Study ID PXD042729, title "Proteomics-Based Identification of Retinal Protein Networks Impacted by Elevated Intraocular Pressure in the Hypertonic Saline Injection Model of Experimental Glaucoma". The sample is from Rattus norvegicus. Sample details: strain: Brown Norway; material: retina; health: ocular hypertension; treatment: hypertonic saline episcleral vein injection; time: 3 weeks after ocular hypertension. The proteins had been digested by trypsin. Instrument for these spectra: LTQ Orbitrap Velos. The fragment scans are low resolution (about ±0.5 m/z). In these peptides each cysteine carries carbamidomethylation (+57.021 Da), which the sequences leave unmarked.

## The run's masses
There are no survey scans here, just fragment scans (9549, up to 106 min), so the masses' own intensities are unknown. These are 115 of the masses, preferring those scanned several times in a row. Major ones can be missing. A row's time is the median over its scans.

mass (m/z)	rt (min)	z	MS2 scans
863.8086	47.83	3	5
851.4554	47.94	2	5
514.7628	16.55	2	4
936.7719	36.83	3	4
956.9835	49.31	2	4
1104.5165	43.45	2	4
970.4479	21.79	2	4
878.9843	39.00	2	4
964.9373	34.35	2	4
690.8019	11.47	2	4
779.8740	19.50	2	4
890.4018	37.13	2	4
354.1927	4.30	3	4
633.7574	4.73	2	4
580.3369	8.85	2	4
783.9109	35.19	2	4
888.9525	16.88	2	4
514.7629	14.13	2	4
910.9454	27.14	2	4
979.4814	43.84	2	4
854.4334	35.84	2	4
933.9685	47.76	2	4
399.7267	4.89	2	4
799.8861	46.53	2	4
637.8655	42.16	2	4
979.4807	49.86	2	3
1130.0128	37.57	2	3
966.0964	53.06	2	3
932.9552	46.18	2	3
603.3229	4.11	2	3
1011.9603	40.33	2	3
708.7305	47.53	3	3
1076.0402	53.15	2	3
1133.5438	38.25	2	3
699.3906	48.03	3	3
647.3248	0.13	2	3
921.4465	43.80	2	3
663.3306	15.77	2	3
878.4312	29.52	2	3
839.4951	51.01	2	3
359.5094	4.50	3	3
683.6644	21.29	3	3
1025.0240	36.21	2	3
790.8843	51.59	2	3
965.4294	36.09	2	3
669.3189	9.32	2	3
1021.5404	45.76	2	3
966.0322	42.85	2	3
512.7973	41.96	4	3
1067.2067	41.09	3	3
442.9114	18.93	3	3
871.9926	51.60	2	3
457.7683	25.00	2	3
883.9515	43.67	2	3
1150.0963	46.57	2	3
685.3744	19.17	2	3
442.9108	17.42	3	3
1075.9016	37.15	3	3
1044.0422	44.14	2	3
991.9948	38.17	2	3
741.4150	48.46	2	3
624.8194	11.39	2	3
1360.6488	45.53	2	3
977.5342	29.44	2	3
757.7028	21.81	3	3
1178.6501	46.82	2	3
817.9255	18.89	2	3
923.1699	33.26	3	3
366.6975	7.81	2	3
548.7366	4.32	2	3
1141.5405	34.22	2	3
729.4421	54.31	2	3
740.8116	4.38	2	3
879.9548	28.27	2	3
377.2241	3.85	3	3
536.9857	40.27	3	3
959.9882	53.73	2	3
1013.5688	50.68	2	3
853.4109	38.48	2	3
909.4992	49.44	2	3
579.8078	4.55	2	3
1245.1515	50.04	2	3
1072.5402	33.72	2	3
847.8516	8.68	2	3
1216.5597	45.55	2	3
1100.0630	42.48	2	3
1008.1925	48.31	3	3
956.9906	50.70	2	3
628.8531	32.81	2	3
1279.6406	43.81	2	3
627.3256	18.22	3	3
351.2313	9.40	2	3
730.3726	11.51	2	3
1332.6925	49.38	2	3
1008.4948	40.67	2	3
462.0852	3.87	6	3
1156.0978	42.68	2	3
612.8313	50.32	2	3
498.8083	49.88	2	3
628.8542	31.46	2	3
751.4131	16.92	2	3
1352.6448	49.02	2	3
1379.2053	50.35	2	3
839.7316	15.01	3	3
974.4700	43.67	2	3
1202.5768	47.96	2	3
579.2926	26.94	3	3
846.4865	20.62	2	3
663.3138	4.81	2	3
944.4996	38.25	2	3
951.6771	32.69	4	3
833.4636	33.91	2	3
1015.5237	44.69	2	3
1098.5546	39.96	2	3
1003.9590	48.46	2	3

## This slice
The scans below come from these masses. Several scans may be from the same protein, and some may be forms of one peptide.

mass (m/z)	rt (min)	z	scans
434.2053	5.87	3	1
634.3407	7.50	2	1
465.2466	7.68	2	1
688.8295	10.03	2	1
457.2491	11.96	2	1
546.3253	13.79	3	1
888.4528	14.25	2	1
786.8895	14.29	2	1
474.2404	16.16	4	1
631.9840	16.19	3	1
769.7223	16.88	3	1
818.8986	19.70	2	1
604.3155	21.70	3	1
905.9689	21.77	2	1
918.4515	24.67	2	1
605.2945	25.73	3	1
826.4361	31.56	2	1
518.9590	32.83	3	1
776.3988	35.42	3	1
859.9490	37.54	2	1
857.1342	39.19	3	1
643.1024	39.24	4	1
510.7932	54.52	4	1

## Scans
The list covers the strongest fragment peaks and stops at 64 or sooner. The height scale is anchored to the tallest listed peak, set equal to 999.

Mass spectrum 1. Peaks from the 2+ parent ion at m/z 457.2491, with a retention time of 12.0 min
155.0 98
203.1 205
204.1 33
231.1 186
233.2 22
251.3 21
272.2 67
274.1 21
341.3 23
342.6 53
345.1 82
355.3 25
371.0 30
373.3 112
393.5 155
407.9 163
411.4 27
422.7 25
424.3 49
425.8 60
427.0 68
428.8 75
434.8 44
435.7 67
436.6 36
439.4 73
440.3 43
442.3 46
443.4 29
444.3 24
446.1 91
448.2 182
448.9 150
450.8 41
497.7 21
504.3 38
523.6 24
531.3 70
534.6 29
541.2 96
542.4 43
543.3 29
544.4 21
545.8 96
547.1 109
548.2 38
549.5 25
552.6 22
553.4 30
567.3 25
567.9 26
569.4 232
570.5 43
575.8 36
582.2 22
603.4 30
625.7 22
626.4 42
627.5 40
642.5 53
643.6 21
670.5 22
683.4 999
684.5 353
Best hit: VMGGPVTPR
How sure: 99%
Protein: Rhodopsin-sensitive cGMP 3',5'-cyclic phosphodiesterase subunit gamma (Pde6g, A6HLC9)
Interpreted peaks:
272.2 y2+
373.3 y3+
569.4 y5+
626.4 y6+
683.4 y7+
407.9 y8++
231.1 b2+
345.1 b4+
442.3 b5+
541.2 b6+
642.5 b7+
355.3 y3-H2O+
424.3 b5-H2O+
203.1 a2+
448.2 parent-H2O++
542.4 b6+ isotope
570.5 y5+ isotope
643.6 b7+ isotope
684.5 y7+ isotope

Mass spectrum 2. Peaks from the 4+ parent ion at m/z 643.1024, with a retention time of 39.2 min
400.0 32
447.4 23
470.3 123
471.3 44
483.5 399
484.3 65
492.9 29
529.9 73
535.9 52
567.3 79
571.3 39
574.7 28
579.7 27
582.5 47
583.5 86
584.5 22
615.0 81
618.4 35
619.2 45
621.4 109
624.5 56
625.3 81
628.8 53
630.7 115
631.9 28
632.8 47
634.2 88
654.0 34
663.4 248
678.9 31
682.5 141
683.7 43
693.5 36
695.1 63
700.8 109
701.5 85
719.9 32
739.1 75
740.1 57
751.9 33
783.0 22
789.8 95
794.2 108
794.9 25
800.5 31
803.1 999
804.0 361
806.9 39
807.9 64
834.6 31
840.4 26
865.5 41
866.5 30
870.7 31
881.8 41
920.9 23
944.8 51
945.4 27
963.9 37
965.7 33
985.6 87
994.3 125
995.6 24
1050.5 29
Best hit: KVNLGVGAYRTDDSQPWVLPVVR
How sure: 99%
Protein: Aspartate aminotransferase, cytoplasmic (Got1, P13221)
Interpreted peaks:
470.3 y4+
583.5 y5+
682.5 y6+
965.7 y8+
483.5 y8++
834.6 y14++
803.1 b15++
994.3 b18++
663.4 b18+++
700.8 b19+++
471.3 y4+ isotope
584.5 y5+ isotope

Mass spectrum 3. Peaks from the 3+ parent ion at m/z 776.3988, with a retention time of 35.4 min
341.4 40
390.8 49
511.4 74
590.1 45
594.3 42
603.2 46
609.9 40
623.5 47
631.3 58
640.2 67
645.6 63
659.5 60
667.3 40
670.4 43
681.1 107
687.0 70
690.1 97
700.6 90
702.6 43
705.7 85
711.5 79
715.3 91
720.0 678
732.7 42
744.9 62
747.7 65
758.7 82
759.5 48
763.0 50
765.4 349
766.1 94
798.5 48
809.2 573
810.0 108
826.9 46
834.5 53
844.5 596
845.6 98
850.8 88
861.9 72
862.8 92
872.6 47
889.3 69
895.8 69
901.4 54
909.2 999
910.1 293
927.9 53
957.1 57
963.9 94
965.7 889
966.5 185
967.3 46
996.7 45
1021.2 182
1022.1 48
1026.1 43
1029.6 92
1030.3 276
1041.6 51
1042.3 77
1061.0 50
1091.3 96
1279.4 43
Best hit: VAVQLEASPDFLAAPEEKEQR
How sure: 90%
Protein: Alpha-2-macroglobulin (A2m, P06238)
Interpreted peaks:
659.5 y11++
765.4 y13++
809.2 y14++
844.5 y15++
909.2 y16++
965.7 y17++
1029.6 y18++
720.0 y19+++
511.4 b5+
640.2 b6+
711.5 b7+
798.5 b8+

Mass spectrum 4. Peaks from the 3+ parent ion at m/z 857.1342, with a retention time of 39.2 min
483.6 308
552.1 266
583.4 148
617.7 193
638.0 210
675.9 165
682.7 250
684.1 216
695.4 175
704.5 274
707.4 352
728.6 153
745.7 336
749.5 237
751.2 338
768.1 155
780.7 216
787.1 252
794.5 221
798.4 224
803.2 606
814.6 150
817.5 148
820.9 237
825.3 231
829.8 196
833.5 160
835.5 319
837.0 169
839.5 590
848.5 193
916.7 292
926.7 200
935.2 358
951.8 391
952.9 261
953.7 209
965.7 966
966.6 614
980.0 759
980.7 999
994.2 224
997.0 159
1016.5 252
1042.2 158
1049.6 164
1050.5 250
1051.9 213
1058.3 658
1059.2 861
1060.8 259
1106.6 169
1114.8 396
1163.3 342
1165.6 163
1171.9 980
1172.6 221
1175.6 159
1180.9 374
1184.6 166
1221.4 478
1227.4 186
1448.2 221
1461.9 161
The same neutral mass as scan 2, at another charge and at about the same time. Shared peaks include that scan's b15++, b18++, y5+, y6+, y8+ and y8++.
Best hit: KVNLGVGAYRTDDSQPWVLPVVR
How sure: 99%
Protein: Aspartate aminotransferase, cytoplasmic (Got1, P13221)
Interpreted peaks:
583.4 y5+
682.7 y6+
965.7 y8+
483.6 y8++
1180.9 y10+
951.8 y16++
980.0 y17++
1058.3 y19++
1114.8 y20++
1171.9 y21++
1221.4 y22++
638.0 b12++
695.4 b13++
803.2 b15++
994.2 b18++
1050.5 b19++
966.6 y8+ isotope

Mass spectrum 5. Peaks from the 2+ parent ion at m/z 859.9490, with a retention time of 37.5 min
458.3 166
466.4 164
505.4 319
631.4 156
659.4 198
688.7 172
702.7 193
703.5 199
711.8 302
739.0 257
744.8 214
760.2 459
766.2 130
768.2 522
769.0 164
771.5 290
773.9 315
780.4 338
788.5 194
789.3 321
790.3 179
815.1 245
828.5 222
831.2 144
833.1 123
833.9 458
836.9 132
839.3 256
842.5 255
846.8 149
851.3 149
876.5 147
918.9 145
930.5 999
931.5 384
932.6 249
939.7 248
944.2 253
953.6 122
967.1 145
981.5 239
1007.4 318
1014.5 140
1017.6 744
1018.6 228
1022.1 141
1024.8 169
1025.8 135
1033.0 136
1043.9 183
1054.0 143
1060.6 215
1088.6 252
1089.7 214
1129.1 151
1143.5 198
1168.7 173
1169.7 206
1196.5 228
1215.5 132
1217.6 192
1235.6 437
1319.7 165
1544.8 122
Best hit: ALLSVM[Oxidation]ASPQSLCGLR
How sure: 99%
Protein: Alpha-2-macroglobulin (A2m, P06238)
Interpreted peaks:
505.4 y4+
930.5 y8+
1017.6 y9+
1088.6 y10+
1235.6 y11+
711.8 y13++
768.2 y14++
631.4 b6+
1014.5 b10+
1544.8 b15+
1217.6 y11-H2O+
466.4 b5-H2O+
771.5 b8-H2O+
931.5 y8+ isotope
1018.6 y9+ isotope
1089.7 y10+ isotope

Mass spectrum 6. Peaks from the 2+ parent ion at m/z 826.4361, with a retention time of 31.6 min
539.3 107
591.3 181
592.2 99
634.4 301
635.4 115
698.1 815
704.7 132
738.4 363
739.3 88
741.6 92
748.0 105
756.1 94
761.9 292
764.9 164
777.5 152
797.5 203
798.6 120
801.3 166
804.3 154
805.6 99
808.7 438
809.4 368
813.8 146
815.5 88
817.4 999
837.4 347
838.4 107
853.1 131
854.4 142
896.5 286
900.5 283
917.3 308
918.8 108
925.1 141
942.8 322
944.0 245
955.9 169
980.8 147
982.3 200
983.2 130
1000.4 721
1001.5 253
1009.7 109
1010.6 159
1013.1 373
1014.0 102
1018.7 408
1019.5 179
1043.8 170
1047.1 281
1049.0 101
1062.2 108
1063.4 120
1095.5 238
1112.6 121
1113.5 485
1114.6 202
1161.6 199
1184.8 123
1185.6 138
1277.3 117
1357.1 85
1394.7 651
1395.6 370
Best hit: EKPLALYVFSNNEK
How sure: 99%
Protein: Aldehyde dehydrogenase, dimeric NADP-preferring (Aldh3a1, P11883)
Interpreted peaks:
591.3 y5+
738.4 y6+
837.4 y7+
1000.4 y8+
1113.5 y9+
1394.7 y12+
698.1 y12++
761.9 y13++
539.3 b5+
815.5 b7+
1095.5 y9-H2O+
634.4 b6-H2O+
797.5 b7-H2O+
896.5 b8-H2O+
817.4 parent-H2O++
739.3 y6+ isotope
798.6 b7-H2O+ isotope
838.4 y7+ isotope
1001.5 y8+ isotope
1114.6 y9+ isotope
1395.6 y12+ isotope

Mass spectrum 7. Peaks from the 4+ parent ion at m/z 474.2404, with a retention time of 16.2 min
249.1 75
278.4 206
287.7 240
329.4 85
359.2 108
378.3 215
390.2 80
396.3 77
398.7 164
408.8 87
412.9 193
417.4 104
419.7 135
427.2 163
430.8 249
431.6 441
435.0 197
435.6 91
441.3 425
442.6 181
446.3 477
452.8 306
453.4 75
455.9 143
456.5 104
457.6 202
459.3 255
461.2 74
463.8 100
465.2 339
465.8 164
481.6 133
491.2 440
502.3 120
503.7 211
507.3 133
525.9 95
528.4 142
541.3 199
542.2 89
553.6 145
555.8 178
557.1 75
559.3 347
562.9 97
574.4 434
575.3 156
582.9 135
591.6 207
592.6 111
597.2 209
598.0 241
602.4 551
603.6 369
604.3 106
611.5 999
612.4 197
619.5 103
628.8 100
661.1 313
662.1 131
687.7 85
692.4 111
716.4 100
Best hit: TRENAEKFASSVQGDVR
How sure: 95%
Protein: Ketimine reductase mu-crystallin (Crym, Q9QYU4)
Interpreted peaks:
446.3 y4+
574.4 y5+
611.5 b11++
661.1 b12++
602.4 b11-H2O++
359.2 a3+
575.3 y5+ isotope

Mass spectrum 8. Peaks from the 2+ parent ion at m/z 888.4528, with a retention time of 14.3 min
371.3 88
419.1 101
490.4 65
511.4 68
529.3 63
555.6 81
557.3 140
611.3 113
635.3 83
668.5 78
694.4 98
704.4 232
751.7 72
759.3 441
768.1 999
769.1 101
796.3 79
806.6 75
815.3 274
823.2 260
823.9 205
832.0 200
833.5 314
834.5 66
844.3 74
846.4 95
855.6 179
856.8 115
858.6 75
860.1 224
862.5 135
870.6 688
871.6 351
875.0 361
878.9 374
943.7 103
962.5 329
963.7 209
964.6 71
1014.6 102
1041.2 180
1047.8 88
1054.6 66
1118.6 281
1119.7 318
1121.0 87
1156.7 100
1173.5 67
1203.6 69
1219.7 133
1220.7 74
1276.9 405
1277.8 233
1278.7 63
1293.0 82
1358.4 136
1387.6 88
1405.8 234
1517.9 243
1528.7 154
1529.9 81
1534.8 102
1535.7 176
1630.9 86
Best hit: IQEEGTGVEETGKGLTK
How sure: 99%
Protein: Alpha-2-macroglobulin (A2m, P06238)
Interpreted peaks:
704.4 y7+
833.5 y8+
962.5 y9+
1118.6 y11+
1219.7 y12+
1276.9 y13+
1405.8 y14+
1534.8 y15+
768.1 y15++
832.0 y16++
371.3 b3+
557.3 b5+
1173.5 b11+
1528.7 b15+
694.4 y14-H2O++
796.3 b8-H2O+
1054.6 b10-H2O+
834.5 y8+ isotope
963.7 y9+ isotope
1220.7 y12+ isotope
1277.8 y13+ isotope
1529.9 b15+ isotope

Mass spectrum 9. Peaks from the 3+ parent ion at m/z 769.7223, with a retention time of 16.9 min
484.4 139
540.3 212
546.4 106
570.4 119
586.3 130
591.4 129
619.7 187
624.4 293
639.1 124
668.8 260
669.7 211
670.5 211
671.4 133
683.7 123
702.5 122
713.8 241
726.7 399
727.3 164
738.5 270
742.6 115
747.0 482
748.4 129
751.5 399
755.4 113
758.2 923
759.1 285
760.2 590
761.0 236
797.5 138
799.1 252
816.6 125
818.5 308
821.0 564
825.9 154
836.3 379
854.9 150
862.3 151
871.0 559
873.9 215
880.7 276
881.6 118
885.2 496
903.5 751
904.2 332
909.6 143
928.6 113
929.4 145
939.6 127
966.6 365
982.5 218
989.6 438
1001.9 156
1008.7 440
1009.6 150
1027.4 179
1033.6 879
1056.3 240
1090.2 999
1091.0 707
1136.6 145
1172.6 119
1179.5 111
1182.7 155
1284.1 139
Best hit: KNSATPSELNEKQELVYSNR
How sure: 99%
Protein: Optineurin (Optn, F1M9C4)
Interpreted peaks:
751.5 y6+
880.7 y7+
1008.7 y8+
1136.6 y9+
747.0 y12++
854.9 y14++
903.5 y15++
989.6 y17++
1090.2 y19++
727.3 y19+++
928.6 b9+
586.3 b11++
885.2 b16++
966.6 b17++
484.4 b5-H2O+
797.5 b8-H2O+
881.6 y7+ isotope
1009.6 y8+ isotope

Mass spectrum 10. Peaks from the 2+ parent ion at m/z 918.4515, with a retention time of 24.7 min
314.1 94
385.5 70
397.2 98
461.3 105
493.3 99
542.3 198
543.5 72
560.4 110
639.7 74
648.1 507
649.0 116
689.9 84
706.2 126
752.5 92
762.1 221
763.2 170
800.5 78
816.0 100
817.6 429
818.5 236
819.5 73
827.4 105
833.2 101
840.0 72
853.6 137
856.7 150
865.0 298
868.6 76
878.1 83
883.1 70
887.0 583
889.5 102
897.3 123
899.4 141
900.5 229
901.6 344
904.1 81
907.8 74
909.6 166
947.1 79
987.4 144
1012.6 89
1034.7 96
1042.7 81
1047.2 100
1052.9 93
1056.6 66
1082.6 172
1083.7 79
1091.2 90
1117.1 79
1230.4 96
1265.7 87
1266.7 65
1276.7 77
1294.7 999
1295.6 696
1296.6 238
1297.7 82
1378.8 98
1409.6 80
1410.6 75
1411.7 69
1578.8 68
Best hit: ALELDPDNDTYKSNLK
How sure: 99%
Protein: Small glutamine-rich tetratricopeptide repeat-containing protein alpha (Sgta, O70593)
Interpreted peaks:
461.3 y4+
752.5 y6+
853.6 y7+
1082.6 y9+
1294.7 y11+
648.1 y11++
1409.6 y12+
762.1 y13++
883.1 y15++
314.1 b3+
542.3 b5+
1276.7 y11-H2O+
817.6 y14-H2O++
1056.6 a10+
909.6 parent-H2O++
1083.7 y9+ isotope
1295.6 y11+ isotope
1410.6 y12+ isotope

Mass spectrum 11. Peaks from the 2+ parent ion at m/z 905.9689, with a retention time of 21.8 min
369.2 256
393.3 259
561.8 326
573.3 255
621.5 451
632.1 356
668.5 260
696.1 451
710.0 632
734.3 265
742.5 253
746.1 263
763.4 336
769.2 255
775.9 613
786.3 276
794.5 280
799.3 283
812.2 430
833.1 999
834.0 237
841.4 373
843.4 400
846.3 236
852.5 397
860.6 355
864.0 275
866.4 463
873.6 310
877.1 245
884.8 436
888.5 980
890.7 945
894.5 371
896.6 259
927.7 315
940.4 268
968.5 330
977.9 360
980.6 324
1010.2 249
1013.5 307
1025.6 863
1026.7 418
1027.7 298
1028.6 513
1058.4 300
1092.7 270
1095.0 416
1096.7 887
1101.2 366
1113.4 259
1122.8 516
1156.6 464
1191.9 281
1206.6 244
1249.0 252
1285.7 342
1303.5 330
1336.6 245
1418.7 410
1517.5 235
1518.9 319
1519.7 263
Best hit: SQLEEKANQKFDVFK
How sure: 99%
Protein: Cystatin-B (Cstb, P01041)
Interpreted peaks:
393.3 y3+
1025.6 y8+
1096.7 y9+
1028.6 b9+
1156.6 b10+
1418.7 b12+
710.0 b12++
833.1 b14++
668.5 y11-H2O++
1285.7 b11-H2O+
1026.7 y8+ isotope

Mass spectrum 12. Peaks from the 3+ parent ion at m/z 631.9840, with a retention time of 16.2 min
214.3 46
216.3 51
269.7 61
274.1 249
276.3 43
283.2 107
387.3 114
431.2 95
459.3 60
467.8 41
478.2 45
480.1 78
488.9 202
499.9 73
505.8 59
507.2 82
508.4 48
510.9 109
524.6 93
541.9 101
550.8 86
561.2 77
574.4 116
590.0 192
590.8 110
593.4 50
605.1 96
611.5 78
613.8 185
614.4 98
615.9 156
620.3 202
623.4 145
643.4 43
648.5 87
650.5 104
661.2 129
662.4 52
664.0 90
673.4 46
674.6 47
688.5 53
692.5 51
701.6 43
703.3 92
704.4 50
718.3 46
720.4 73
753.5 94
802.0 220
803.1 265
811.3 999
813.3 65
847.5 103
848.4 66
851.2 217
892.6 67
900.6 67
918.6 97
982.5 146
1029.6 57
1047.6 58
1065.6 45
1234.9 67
Same neutral mass as scan 7, in a different charge state and at about the same time. The peaks in common include scan 7's b11++, b12++ and y5+.
Best hit: TRENAEKFASSVQGDVR
How sure: 99%
Protein: Ketimine reductase mu-crystallin (Crym, Q9QYU4)
Interpreted peaks:
274.1 y2+
574.4 y5+
673.4 y6+
847.5 y8+
918.6 y9+
1065.6 y10+
387.3 b3+
488.9 b8++
1047.6 b9+
611.5 b11++
661.2 b12++
753.5 b14++
811.3 b15++
900.6 y9-H2O+
688.5 y13-H2O++
1029.6 b9-H2O+
802.0 b15-H2O++
524.6 b9++ or y10-H2O++
848.4 y8+ isotope

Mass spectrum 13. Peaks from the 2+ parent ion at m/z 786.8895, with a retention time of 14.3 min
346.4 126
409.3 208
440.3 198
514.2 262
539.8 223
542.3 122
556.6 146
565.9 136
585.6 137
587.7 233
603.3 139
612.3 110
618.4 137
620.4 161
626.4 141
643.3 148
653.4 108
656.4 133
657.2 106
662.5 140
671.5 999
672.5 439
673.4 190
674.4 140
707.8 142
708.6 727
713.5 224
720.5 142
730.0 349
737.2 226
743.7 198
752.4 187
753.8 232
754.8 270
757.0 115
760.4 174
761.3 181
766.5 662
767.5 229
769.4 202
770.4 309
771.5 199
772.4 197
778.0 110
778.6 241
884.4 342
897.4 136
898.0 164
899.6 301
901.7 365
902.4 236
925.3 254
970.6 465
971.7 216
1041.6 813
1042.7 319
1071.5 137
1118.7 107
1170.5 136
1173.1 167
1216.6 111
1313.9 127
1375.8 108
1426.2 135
Best hit: SAEDEAADLPTKPTK
How sure: 99%
Protein: PEST proteolytic signal-containing nuclear protein (Pcnp, A6IQQ1)
Interpreted peaks:
671.5 y6+
899.6 y8+
970.6 y9+
1041.6 y10+
643.3 y12++
743.7 y14++
603.3 b6+
902.4 b9+
514.2 b5-H2O+
656.4 b7-H2O+
884.4 b9-H2O+
761.3 a8+
778.0 parent-H2O++
672.5 y6+ isotope
971.7 y9+ isotope
1042.7 y10+ isotope

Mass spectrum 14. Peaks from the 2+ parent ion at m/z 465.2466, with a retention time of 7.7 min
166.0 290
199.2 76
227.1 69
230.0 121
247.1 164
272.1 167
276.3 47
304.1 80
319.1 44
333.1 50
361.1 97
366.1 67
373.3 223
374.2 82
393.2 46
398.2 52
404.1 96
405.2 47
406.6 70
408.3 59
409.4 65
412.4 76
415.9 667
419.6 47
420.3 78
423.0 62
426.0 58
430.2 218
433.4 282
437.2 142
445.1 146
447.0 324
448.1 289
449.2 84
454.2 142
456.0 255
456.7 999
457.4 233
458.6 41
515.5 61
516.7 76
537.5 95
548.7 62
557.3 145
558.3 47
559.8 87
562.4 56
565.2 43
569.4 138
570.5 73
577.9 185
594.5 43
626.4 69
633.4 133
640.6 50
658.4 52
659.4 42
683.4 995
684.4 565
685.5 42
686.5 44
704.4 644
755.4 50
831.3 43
Relative to scan 1, the neutral mass is about 16.00 Da heavier. Shared peaks include that scan's y2+, y3+, y5+, y6+ and y7+. Moved by the same mass, divided by the ion's charge: scan 1's b2+ to 247.1, b4+ to 361.1, b6+ to 557.3, b7+ to 658.4, y8++ to 415.9.
Best hit: VM[Oxidation]GGPVTPR
How sure: 99%
Protein: Rhodopsin-sensitive cGMP 3',5'-cyclic phosphodiesterase subunit gamma (Pde6g, A6HLC9)
Interpreted peaks:
272.1 y2+
373.3 y3+
569.4 y5+
626.4 y6+
683.4 y7+
415.9 y8++
247.1 b2+
304.1 b3+
361.1 b4+
557.3 b6+
658.4 b7+
755.4 b8+
430.2 a5+
456.7 parent-H2O++
558.3 b6+ isotope
684.4 y7+ isotope

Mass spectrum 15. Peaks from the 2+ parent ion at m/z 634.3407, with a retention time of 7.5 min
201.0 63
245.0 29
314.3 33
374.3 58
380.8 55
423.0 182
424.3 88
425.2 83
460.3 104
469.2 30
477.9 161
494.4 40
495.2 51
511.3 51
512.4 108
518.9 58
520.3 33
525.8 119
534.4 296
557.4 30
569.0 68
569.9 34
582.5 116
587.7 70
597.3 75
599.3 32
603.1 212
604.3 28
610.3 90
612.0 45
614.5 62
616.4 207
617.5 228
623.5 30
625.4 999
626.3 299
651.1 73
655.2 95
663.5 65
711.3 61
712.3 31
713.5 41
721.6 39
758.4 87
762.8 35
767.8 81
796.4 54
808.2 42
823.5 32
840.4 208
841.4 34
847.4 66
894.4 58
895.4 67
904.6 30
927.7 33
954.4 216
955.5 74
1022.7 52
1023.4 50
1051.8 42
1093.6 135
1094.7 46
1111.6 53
Best hit: SLLNEEAHKAR
How sure: 99%
Protein: Aldehyde dehydrogenase, dimeric NADP-preferring (Aldh3a1, P11883)
Interpreted peaks:
374.3 y3+
511.3 y4+
582.5 y5+
711.3 y6+
840.4 y7+
954.4 y8+
477.9 y8++
534.4 y9++
201.0 b2+
314.3 b3+
557.4 b5+
894.4 b8+
1022.7 b9+
1093.6 b10+
823.5 y7-NH3+
625.4 parent-H2O++
712.3 y6+ isotope
841.4 y7+ isotope
955.5 y8+ isotope
1094.7 b10+ isotope

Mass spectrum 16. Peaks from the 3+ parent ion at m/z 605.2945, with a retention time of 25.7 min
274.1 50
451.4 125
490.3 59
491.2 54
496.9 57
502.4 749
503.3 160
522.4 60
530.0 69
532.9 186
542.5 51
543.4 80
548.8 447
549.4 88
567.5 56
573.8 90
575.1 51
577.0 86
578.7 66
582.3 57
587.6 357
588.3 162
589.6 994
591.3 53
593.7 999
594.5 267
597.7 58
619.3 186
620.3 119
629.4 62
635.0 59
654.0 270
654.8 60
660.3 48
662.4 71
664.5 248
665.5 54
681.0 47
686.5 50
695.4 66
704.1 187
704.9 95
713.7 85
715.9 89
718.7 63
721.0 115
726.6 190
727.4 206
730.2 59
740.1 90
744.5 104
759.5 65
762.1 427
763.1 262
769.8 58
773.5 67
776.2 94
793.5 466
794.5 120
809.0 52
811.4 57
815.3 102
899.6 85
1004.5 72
Best hit: QYSEELRDPSSALYR
How sure: 99%
Protein: Interphotoreceptor matrix proteoglycan 2 (Impg2, P70628)
Interpreted peaks:
451.4 y3+
522.4 y4+
793.5 y7+
532.9 y9++
589.6 y10++
654.0 y11++
762.1 y13++
591.3 y5-H2O+
274.1 b2-H2O+
490.3 b4-H2O+
619.3 b5-H2O+
502.4 b8-H2O++ or y13-H2O+++
794.5 y7+ isotope

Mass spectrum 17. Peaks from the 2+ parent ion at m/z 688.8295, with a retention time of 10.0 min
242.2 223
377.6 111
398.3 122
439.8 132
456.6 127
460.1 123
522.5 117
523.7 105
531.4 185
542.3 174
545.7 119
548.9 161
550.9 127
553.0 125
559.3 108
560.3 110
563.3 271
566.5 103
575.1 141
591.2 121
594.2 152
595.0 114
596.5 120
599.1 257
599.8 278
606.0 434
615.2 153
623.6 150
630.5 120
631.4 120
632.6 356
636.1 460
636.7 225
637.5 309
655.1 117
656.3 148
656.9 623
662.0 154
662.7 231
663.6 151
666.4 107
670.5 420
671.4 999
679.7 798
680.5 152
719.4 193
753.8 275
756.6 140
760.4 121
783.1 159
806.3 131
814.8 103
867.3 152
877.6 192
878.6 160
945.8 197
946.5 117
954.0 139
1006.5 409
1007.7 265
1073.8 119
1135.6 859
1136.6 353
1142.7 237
Against scan 8, this peptide measures about 399.25 Da lighter. Shifted by that mass: scan 8's y9+ to 563.3 (y5+ here), y11+ to 719.4 (y7+ here), y13+ to 877.6 (y9+ here), y14+ to 1006.5 (y10+ here), y15+ to 1135.6 (y11+ here).
Best hit: IQEEGTGVEETGK
How sure: 99%
Protein: Alpha-2-macroglobulin (A2m, P06238)
Interpreted peaks:
563.3 y5+
719.4 y7+
877.6 y9+
1006.5 y10+
1135.6 y11+
632.6 y12++
242.2 b2+
679.7 parent-H2O++
1007.7 y10+ isotope
1136.6 y11+ isotope

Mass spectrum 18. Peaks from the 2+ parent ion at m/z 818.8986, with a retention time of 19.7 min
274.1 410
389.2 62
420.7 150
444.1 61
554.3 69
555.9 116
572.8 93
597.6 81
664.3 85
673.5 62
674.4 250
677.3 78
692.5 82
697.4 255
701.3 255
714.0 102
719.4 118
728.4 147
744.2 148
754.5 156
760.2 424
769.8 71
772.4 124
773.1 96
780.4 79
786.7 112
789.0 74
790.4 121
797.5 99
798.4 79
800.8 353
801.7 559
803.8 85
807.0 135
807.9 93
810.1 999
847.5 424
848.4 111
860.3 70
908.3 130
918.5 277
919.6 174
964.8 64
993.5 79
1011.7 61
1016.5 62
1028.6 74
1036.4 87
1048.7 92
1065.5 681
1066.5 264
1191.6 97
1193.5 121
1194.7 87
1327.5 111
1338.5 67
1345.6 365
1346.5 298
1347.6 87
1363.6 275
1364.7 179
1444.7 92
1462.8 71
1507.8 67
Compared with scan 12, the neutral mass is about 257.15 Da lighter. Shared peaks include scan 12's y2+, y8+, y9+ and y10+. Shifted by that mass: scan 12's b9+ to 790.4 (b7+ here).
Best hit: ENAEKFASSVQGDVR
How sure: 99%
Protein: Ketimine reductase mu-crystallin (Crym, Q9QYU4)
Interpreted peaks:
274.1 y2+
389.2 y3+
760.2 y7+
847.5 y8+
918.5 y9+
1065.5 y10+
1193.5 y11+
597.6 y11++
697.4 y13++
1507.8 y14+
754.5 y14++
444.1 b4+
719.4 b6+
790.4 b7+
1191.6 b11+
1363.6 b13+
1462.8 b14+
554.3 b5-H2O+
701.3 b6-H2O+
772.4 b7-H2O+
860.3 b8-NH3+
1345.6 b13-H2O+
1444.7 b14-H2O+
810.1 parent-H2O++
848.4 y8+ isotope
919.6 y9+ isotope
1066.5 y10+ isotope
1194.7 y11+ isotope
1346.5 b13-H2O+ isotope
1364.7 b13+ isotope

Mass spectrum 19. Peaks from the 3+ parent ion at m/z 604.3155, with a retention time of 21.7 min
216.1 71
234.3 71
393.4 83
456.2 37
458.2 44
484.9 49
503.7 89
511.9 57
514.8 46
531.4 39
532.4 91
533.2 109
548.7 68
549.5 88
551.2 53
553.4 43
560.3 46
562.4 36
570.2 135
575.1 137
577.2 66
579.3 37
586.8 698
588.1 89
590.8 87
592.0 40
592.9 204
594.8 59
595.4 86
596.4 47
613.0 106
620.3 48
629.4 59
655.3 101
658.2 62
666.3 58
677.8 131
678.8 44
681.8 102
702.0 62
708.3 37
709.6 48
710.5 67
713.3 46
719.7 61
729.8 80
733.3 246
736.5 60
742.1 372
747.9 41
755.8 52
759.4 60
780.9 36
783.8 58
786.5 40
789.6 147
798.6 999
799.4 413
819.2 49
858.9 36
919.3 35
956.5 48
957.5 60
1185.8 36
Best hit: SQLEEKANQKFDVFK
How sure: 99%
Protein: Cystatin-B (Cstb, P01041)
Interpreted peaks:
393.4 y3+
655.3 y5+
456.2 y7++
548.7 y9++
613.0 y10++
677.8 y11++
742.1 y12++
798.6 y13++
216.1 b2+
458.2 b4+
786.5 b7+
514.8 b9++
759.4 b13++
789.6 y13-H2O++
733.3 y12-H2O++ or y12-NH3++

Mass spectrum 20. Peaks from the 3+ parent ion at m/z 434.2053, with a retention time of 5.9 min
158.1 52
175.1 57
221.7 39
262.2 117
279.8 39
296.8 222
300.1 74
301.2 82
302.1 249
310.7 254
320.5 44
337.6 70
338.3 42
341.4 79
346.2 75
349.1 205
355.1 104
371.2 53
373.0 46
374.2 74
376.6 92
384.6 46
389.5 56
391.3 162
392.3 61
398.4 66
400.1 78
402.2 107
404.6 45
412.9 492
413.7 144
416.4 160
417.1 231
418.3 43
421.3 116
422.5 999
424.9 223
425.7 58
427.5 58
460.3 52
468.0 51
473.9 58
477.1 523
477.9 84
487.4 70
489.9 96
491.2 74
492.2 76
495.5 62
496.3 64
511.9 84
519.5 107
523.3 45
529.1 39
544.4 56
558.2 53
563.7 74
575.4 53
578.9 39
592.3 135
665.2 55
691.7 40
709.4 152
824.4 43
Best hit: VAHGGTWDQSSR
How sure: 99%
Protein: Aldehyde dehydrogenase, dimeric NADP-preferring (Aldh3a1, P11883)
Interpreted peaks:
262.2 y2+
349.1 y3+
592.3 y5+
296.8 y5++
422.5 b5+
523.3 b6+
709.4 b7+
355.1 b7++
824.4 b8+
412.9 b8++
477.1 y4+ or b9++

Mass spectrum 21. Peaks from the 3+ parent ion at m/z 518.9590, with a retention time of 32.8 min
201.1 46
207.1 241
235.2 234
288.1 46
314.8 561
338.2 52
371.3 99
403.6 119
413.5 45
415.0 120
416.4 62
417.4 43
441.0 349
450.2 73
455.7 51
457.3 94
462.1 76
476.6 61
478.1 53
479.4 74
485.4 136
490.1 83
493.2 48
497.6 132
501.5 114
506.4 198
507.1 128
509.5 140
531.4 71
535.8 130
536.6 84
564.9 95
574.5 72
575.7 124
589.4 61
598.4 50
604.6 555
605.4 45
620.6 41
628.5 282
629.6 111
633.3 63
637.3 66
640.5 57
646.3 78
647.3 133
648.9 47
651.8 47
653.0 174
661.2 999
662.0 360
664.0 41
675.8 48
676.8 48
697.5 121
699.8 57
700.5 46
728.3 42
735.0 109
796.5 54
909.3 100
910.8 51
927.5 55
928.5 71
Best hit: SFLHLESLPDKLR
How sure: 99%
Protein: Alpha-2-macroglobulin (A2m, P06238)
Interpreted peaks:
416.4 y3+
531.4 y4+
628.5 y5+
314.8 y5++
371.3 y6++
415.0 y7++
479.4 y8++
535.8 y9++
604.6 y10++
403.6 y10+++
661.2 y11++
441.0 y11+++
490.1 y12+++
235.2 b2+
485.4 b4+
598.4 b5+
927.5 b8+
796.5 b7-H2O+
207.1 a2+
457.3 a4+
629.6 y5+ isotope

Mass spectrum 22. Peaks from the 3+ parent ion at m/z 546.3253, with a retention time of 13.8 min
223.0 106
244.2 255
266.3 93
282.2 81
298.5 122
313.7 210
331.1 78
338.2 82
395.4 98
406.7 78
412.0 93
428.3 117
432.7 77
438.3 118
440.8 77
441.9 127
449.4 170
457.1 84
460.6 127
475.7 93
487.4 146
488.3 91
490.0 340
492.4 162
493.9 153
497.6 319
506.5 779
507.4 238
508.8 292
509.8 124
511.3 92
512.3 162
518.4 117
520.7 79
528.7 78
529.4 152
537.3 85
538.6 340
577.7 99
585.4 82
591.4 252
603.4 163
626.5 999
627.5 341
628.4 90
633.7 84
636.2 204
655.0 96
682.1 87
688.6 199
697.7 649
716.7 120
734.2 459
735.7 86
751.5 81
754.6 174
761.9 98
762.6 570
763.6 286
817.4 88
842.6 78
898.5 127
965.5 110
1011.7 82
Best hit: LGASKPKETVPTLAPK
How sure: 99%
Protein: PEST proteolytic signal-containing nuclear protein (Pcnp, A6IQQ1)
Interpreted peaks:
244.2 y2+
428.3 y4+
529.4 y5+
626.5 y6+
655.0 y12++
734.2 y14++
490.0 y14+++
762.6 y15++
406.7 b8++
1011.7 b10+
506.5 b10++
697.7 b14++
511.3 y5-H2O+
537.3 b6-NH3+
688.6 b14-H2O++
457.1 b9++ or b5+
497.6 b10-H2O++ or b15+++
627.5 y6+ isotope

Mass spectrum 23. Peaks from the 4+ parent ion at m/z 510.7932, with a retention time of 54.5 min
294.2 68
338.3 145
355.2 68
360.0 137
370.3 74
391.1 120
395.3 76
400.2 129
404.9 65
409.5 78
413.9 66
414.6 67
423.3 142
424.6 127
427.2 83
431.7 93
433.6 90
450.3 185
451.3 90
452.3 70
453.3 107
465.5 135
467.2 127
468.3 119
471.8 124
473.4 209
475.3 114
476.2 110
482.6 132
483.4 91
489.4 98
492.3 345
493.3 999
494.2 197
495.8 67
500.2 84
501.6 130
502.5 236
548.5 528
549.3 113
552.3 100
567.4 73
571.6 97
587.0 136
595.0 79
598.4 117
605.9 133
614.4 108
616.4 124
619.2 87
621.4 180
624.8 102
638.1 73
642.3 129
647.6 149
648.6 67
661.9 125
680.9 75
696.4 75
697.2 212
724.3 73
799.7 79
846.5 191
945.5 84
Best hit: APPSFFAQVPQAPPVLVFK
How sure: 80%
Protein: Aspartate aminotransferase, cytoplasmic (Got1, P13221), if the peptide is right
Interpreted peaks:
294.2 y2+
799.7 y7+
500.2 y9++
548.5 y10++
647.6 b6+
846.5 b8+
945.5 b9+
473.4 b9++
621.4 b12++
489.4 y4-NH3+
648.6 b6+ isotope

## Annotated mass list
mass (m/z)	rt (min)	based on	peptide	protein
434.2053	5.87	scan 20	VAHGGTWDQSSR	Aldh3a1
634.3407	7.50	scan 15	SLLNEEAHKAR	Aldh3a1
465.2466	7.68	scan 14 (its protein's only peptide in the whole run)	VM[Oxidation]GGPVTPR	Pde6g (rests on one peptide)
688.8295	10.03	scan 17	IQEEGTGVEETGK	A2m
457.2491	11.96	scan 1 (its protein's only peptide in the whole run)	VMGGPVTPR	Pde6g (rests on one peptide)
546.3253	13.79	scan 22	LGASKPKETVPTLAPK	Pcnp
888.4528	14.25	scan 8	IQEEGTGVEETGKGLTK	A2m
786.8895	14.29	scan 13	SAEDEAADLPTKPTK	Pcnp
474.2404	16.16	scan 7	TRENAEKFASSVQGDVR	Crym
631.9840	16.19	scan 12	TRENAEKFASSVQGDVR	Crym
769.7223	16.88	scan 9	KNSATPSELNEKQELVYSNR	Optn
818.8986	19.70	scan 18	ENAEKFASSVQGDVR	Crym
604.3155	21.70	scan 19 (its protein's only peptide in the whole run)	SQLEEKANQKFDVFK	Cstb (rests on one peptide)
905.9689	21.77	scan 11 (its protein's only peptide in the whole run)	SQLEEKANQKFDVFK	Cstb (rests on one peptide)
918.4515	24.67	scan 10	ALELDPDNDTYKSNLK	Sgta
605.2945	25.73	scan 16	QYSEELRDPSSALYR	Impg2
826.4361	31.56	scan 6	EKPLALYVFSNNEK	Aldh3a1
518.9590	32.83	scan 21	SFLHLESLPDKLR	A2m
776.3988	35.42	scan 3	VAVQLEASPDFLAAPEEKEQR	A2m
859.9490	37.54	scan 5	ALLSVM[Oxidation]ASPQSLCGLR	A2m
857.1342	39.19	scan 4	KVNLGVGAYRTDDSQPWVLPVVR	Got1
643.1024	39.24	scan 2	KVNLGVGAYRTDDSQPWVLPVVR	Got1
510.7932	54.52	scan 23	APPSFFAQVPQAPPVLVFK (uncertain)	Got1, if the peptide is right

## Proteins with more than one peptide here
- Scans 3, 5, 8, 17 and 21: 5 peptides of Alpha-2-macroglobulin (A2m, P06238). These scans cover residues 329-345, 460-472, 586-601 and 822-842 of its 1472 residues.
- Scans 6, 15 and 20: 3 peptides of Aldehyde dehydrogenase, dimeric NADP-preferring (Aldh3a1, P11883). These scans cover residues 303-314, 359-372 and 432-442 of its 453 residues.
- Scans 7, 12 and 18: 2 peptides of Ketimine reductase mu-crystallin (Crym, Q9QYU4). These scans cover residues 169-185 of its 313 residues.
- Scans 13 and 22: 2 peptides of PEST proteolytic signal-containing nuclear protein (Pcnp, A6IQQ1). These scans cover residues 53-67 and 90-105 of its 178 residues.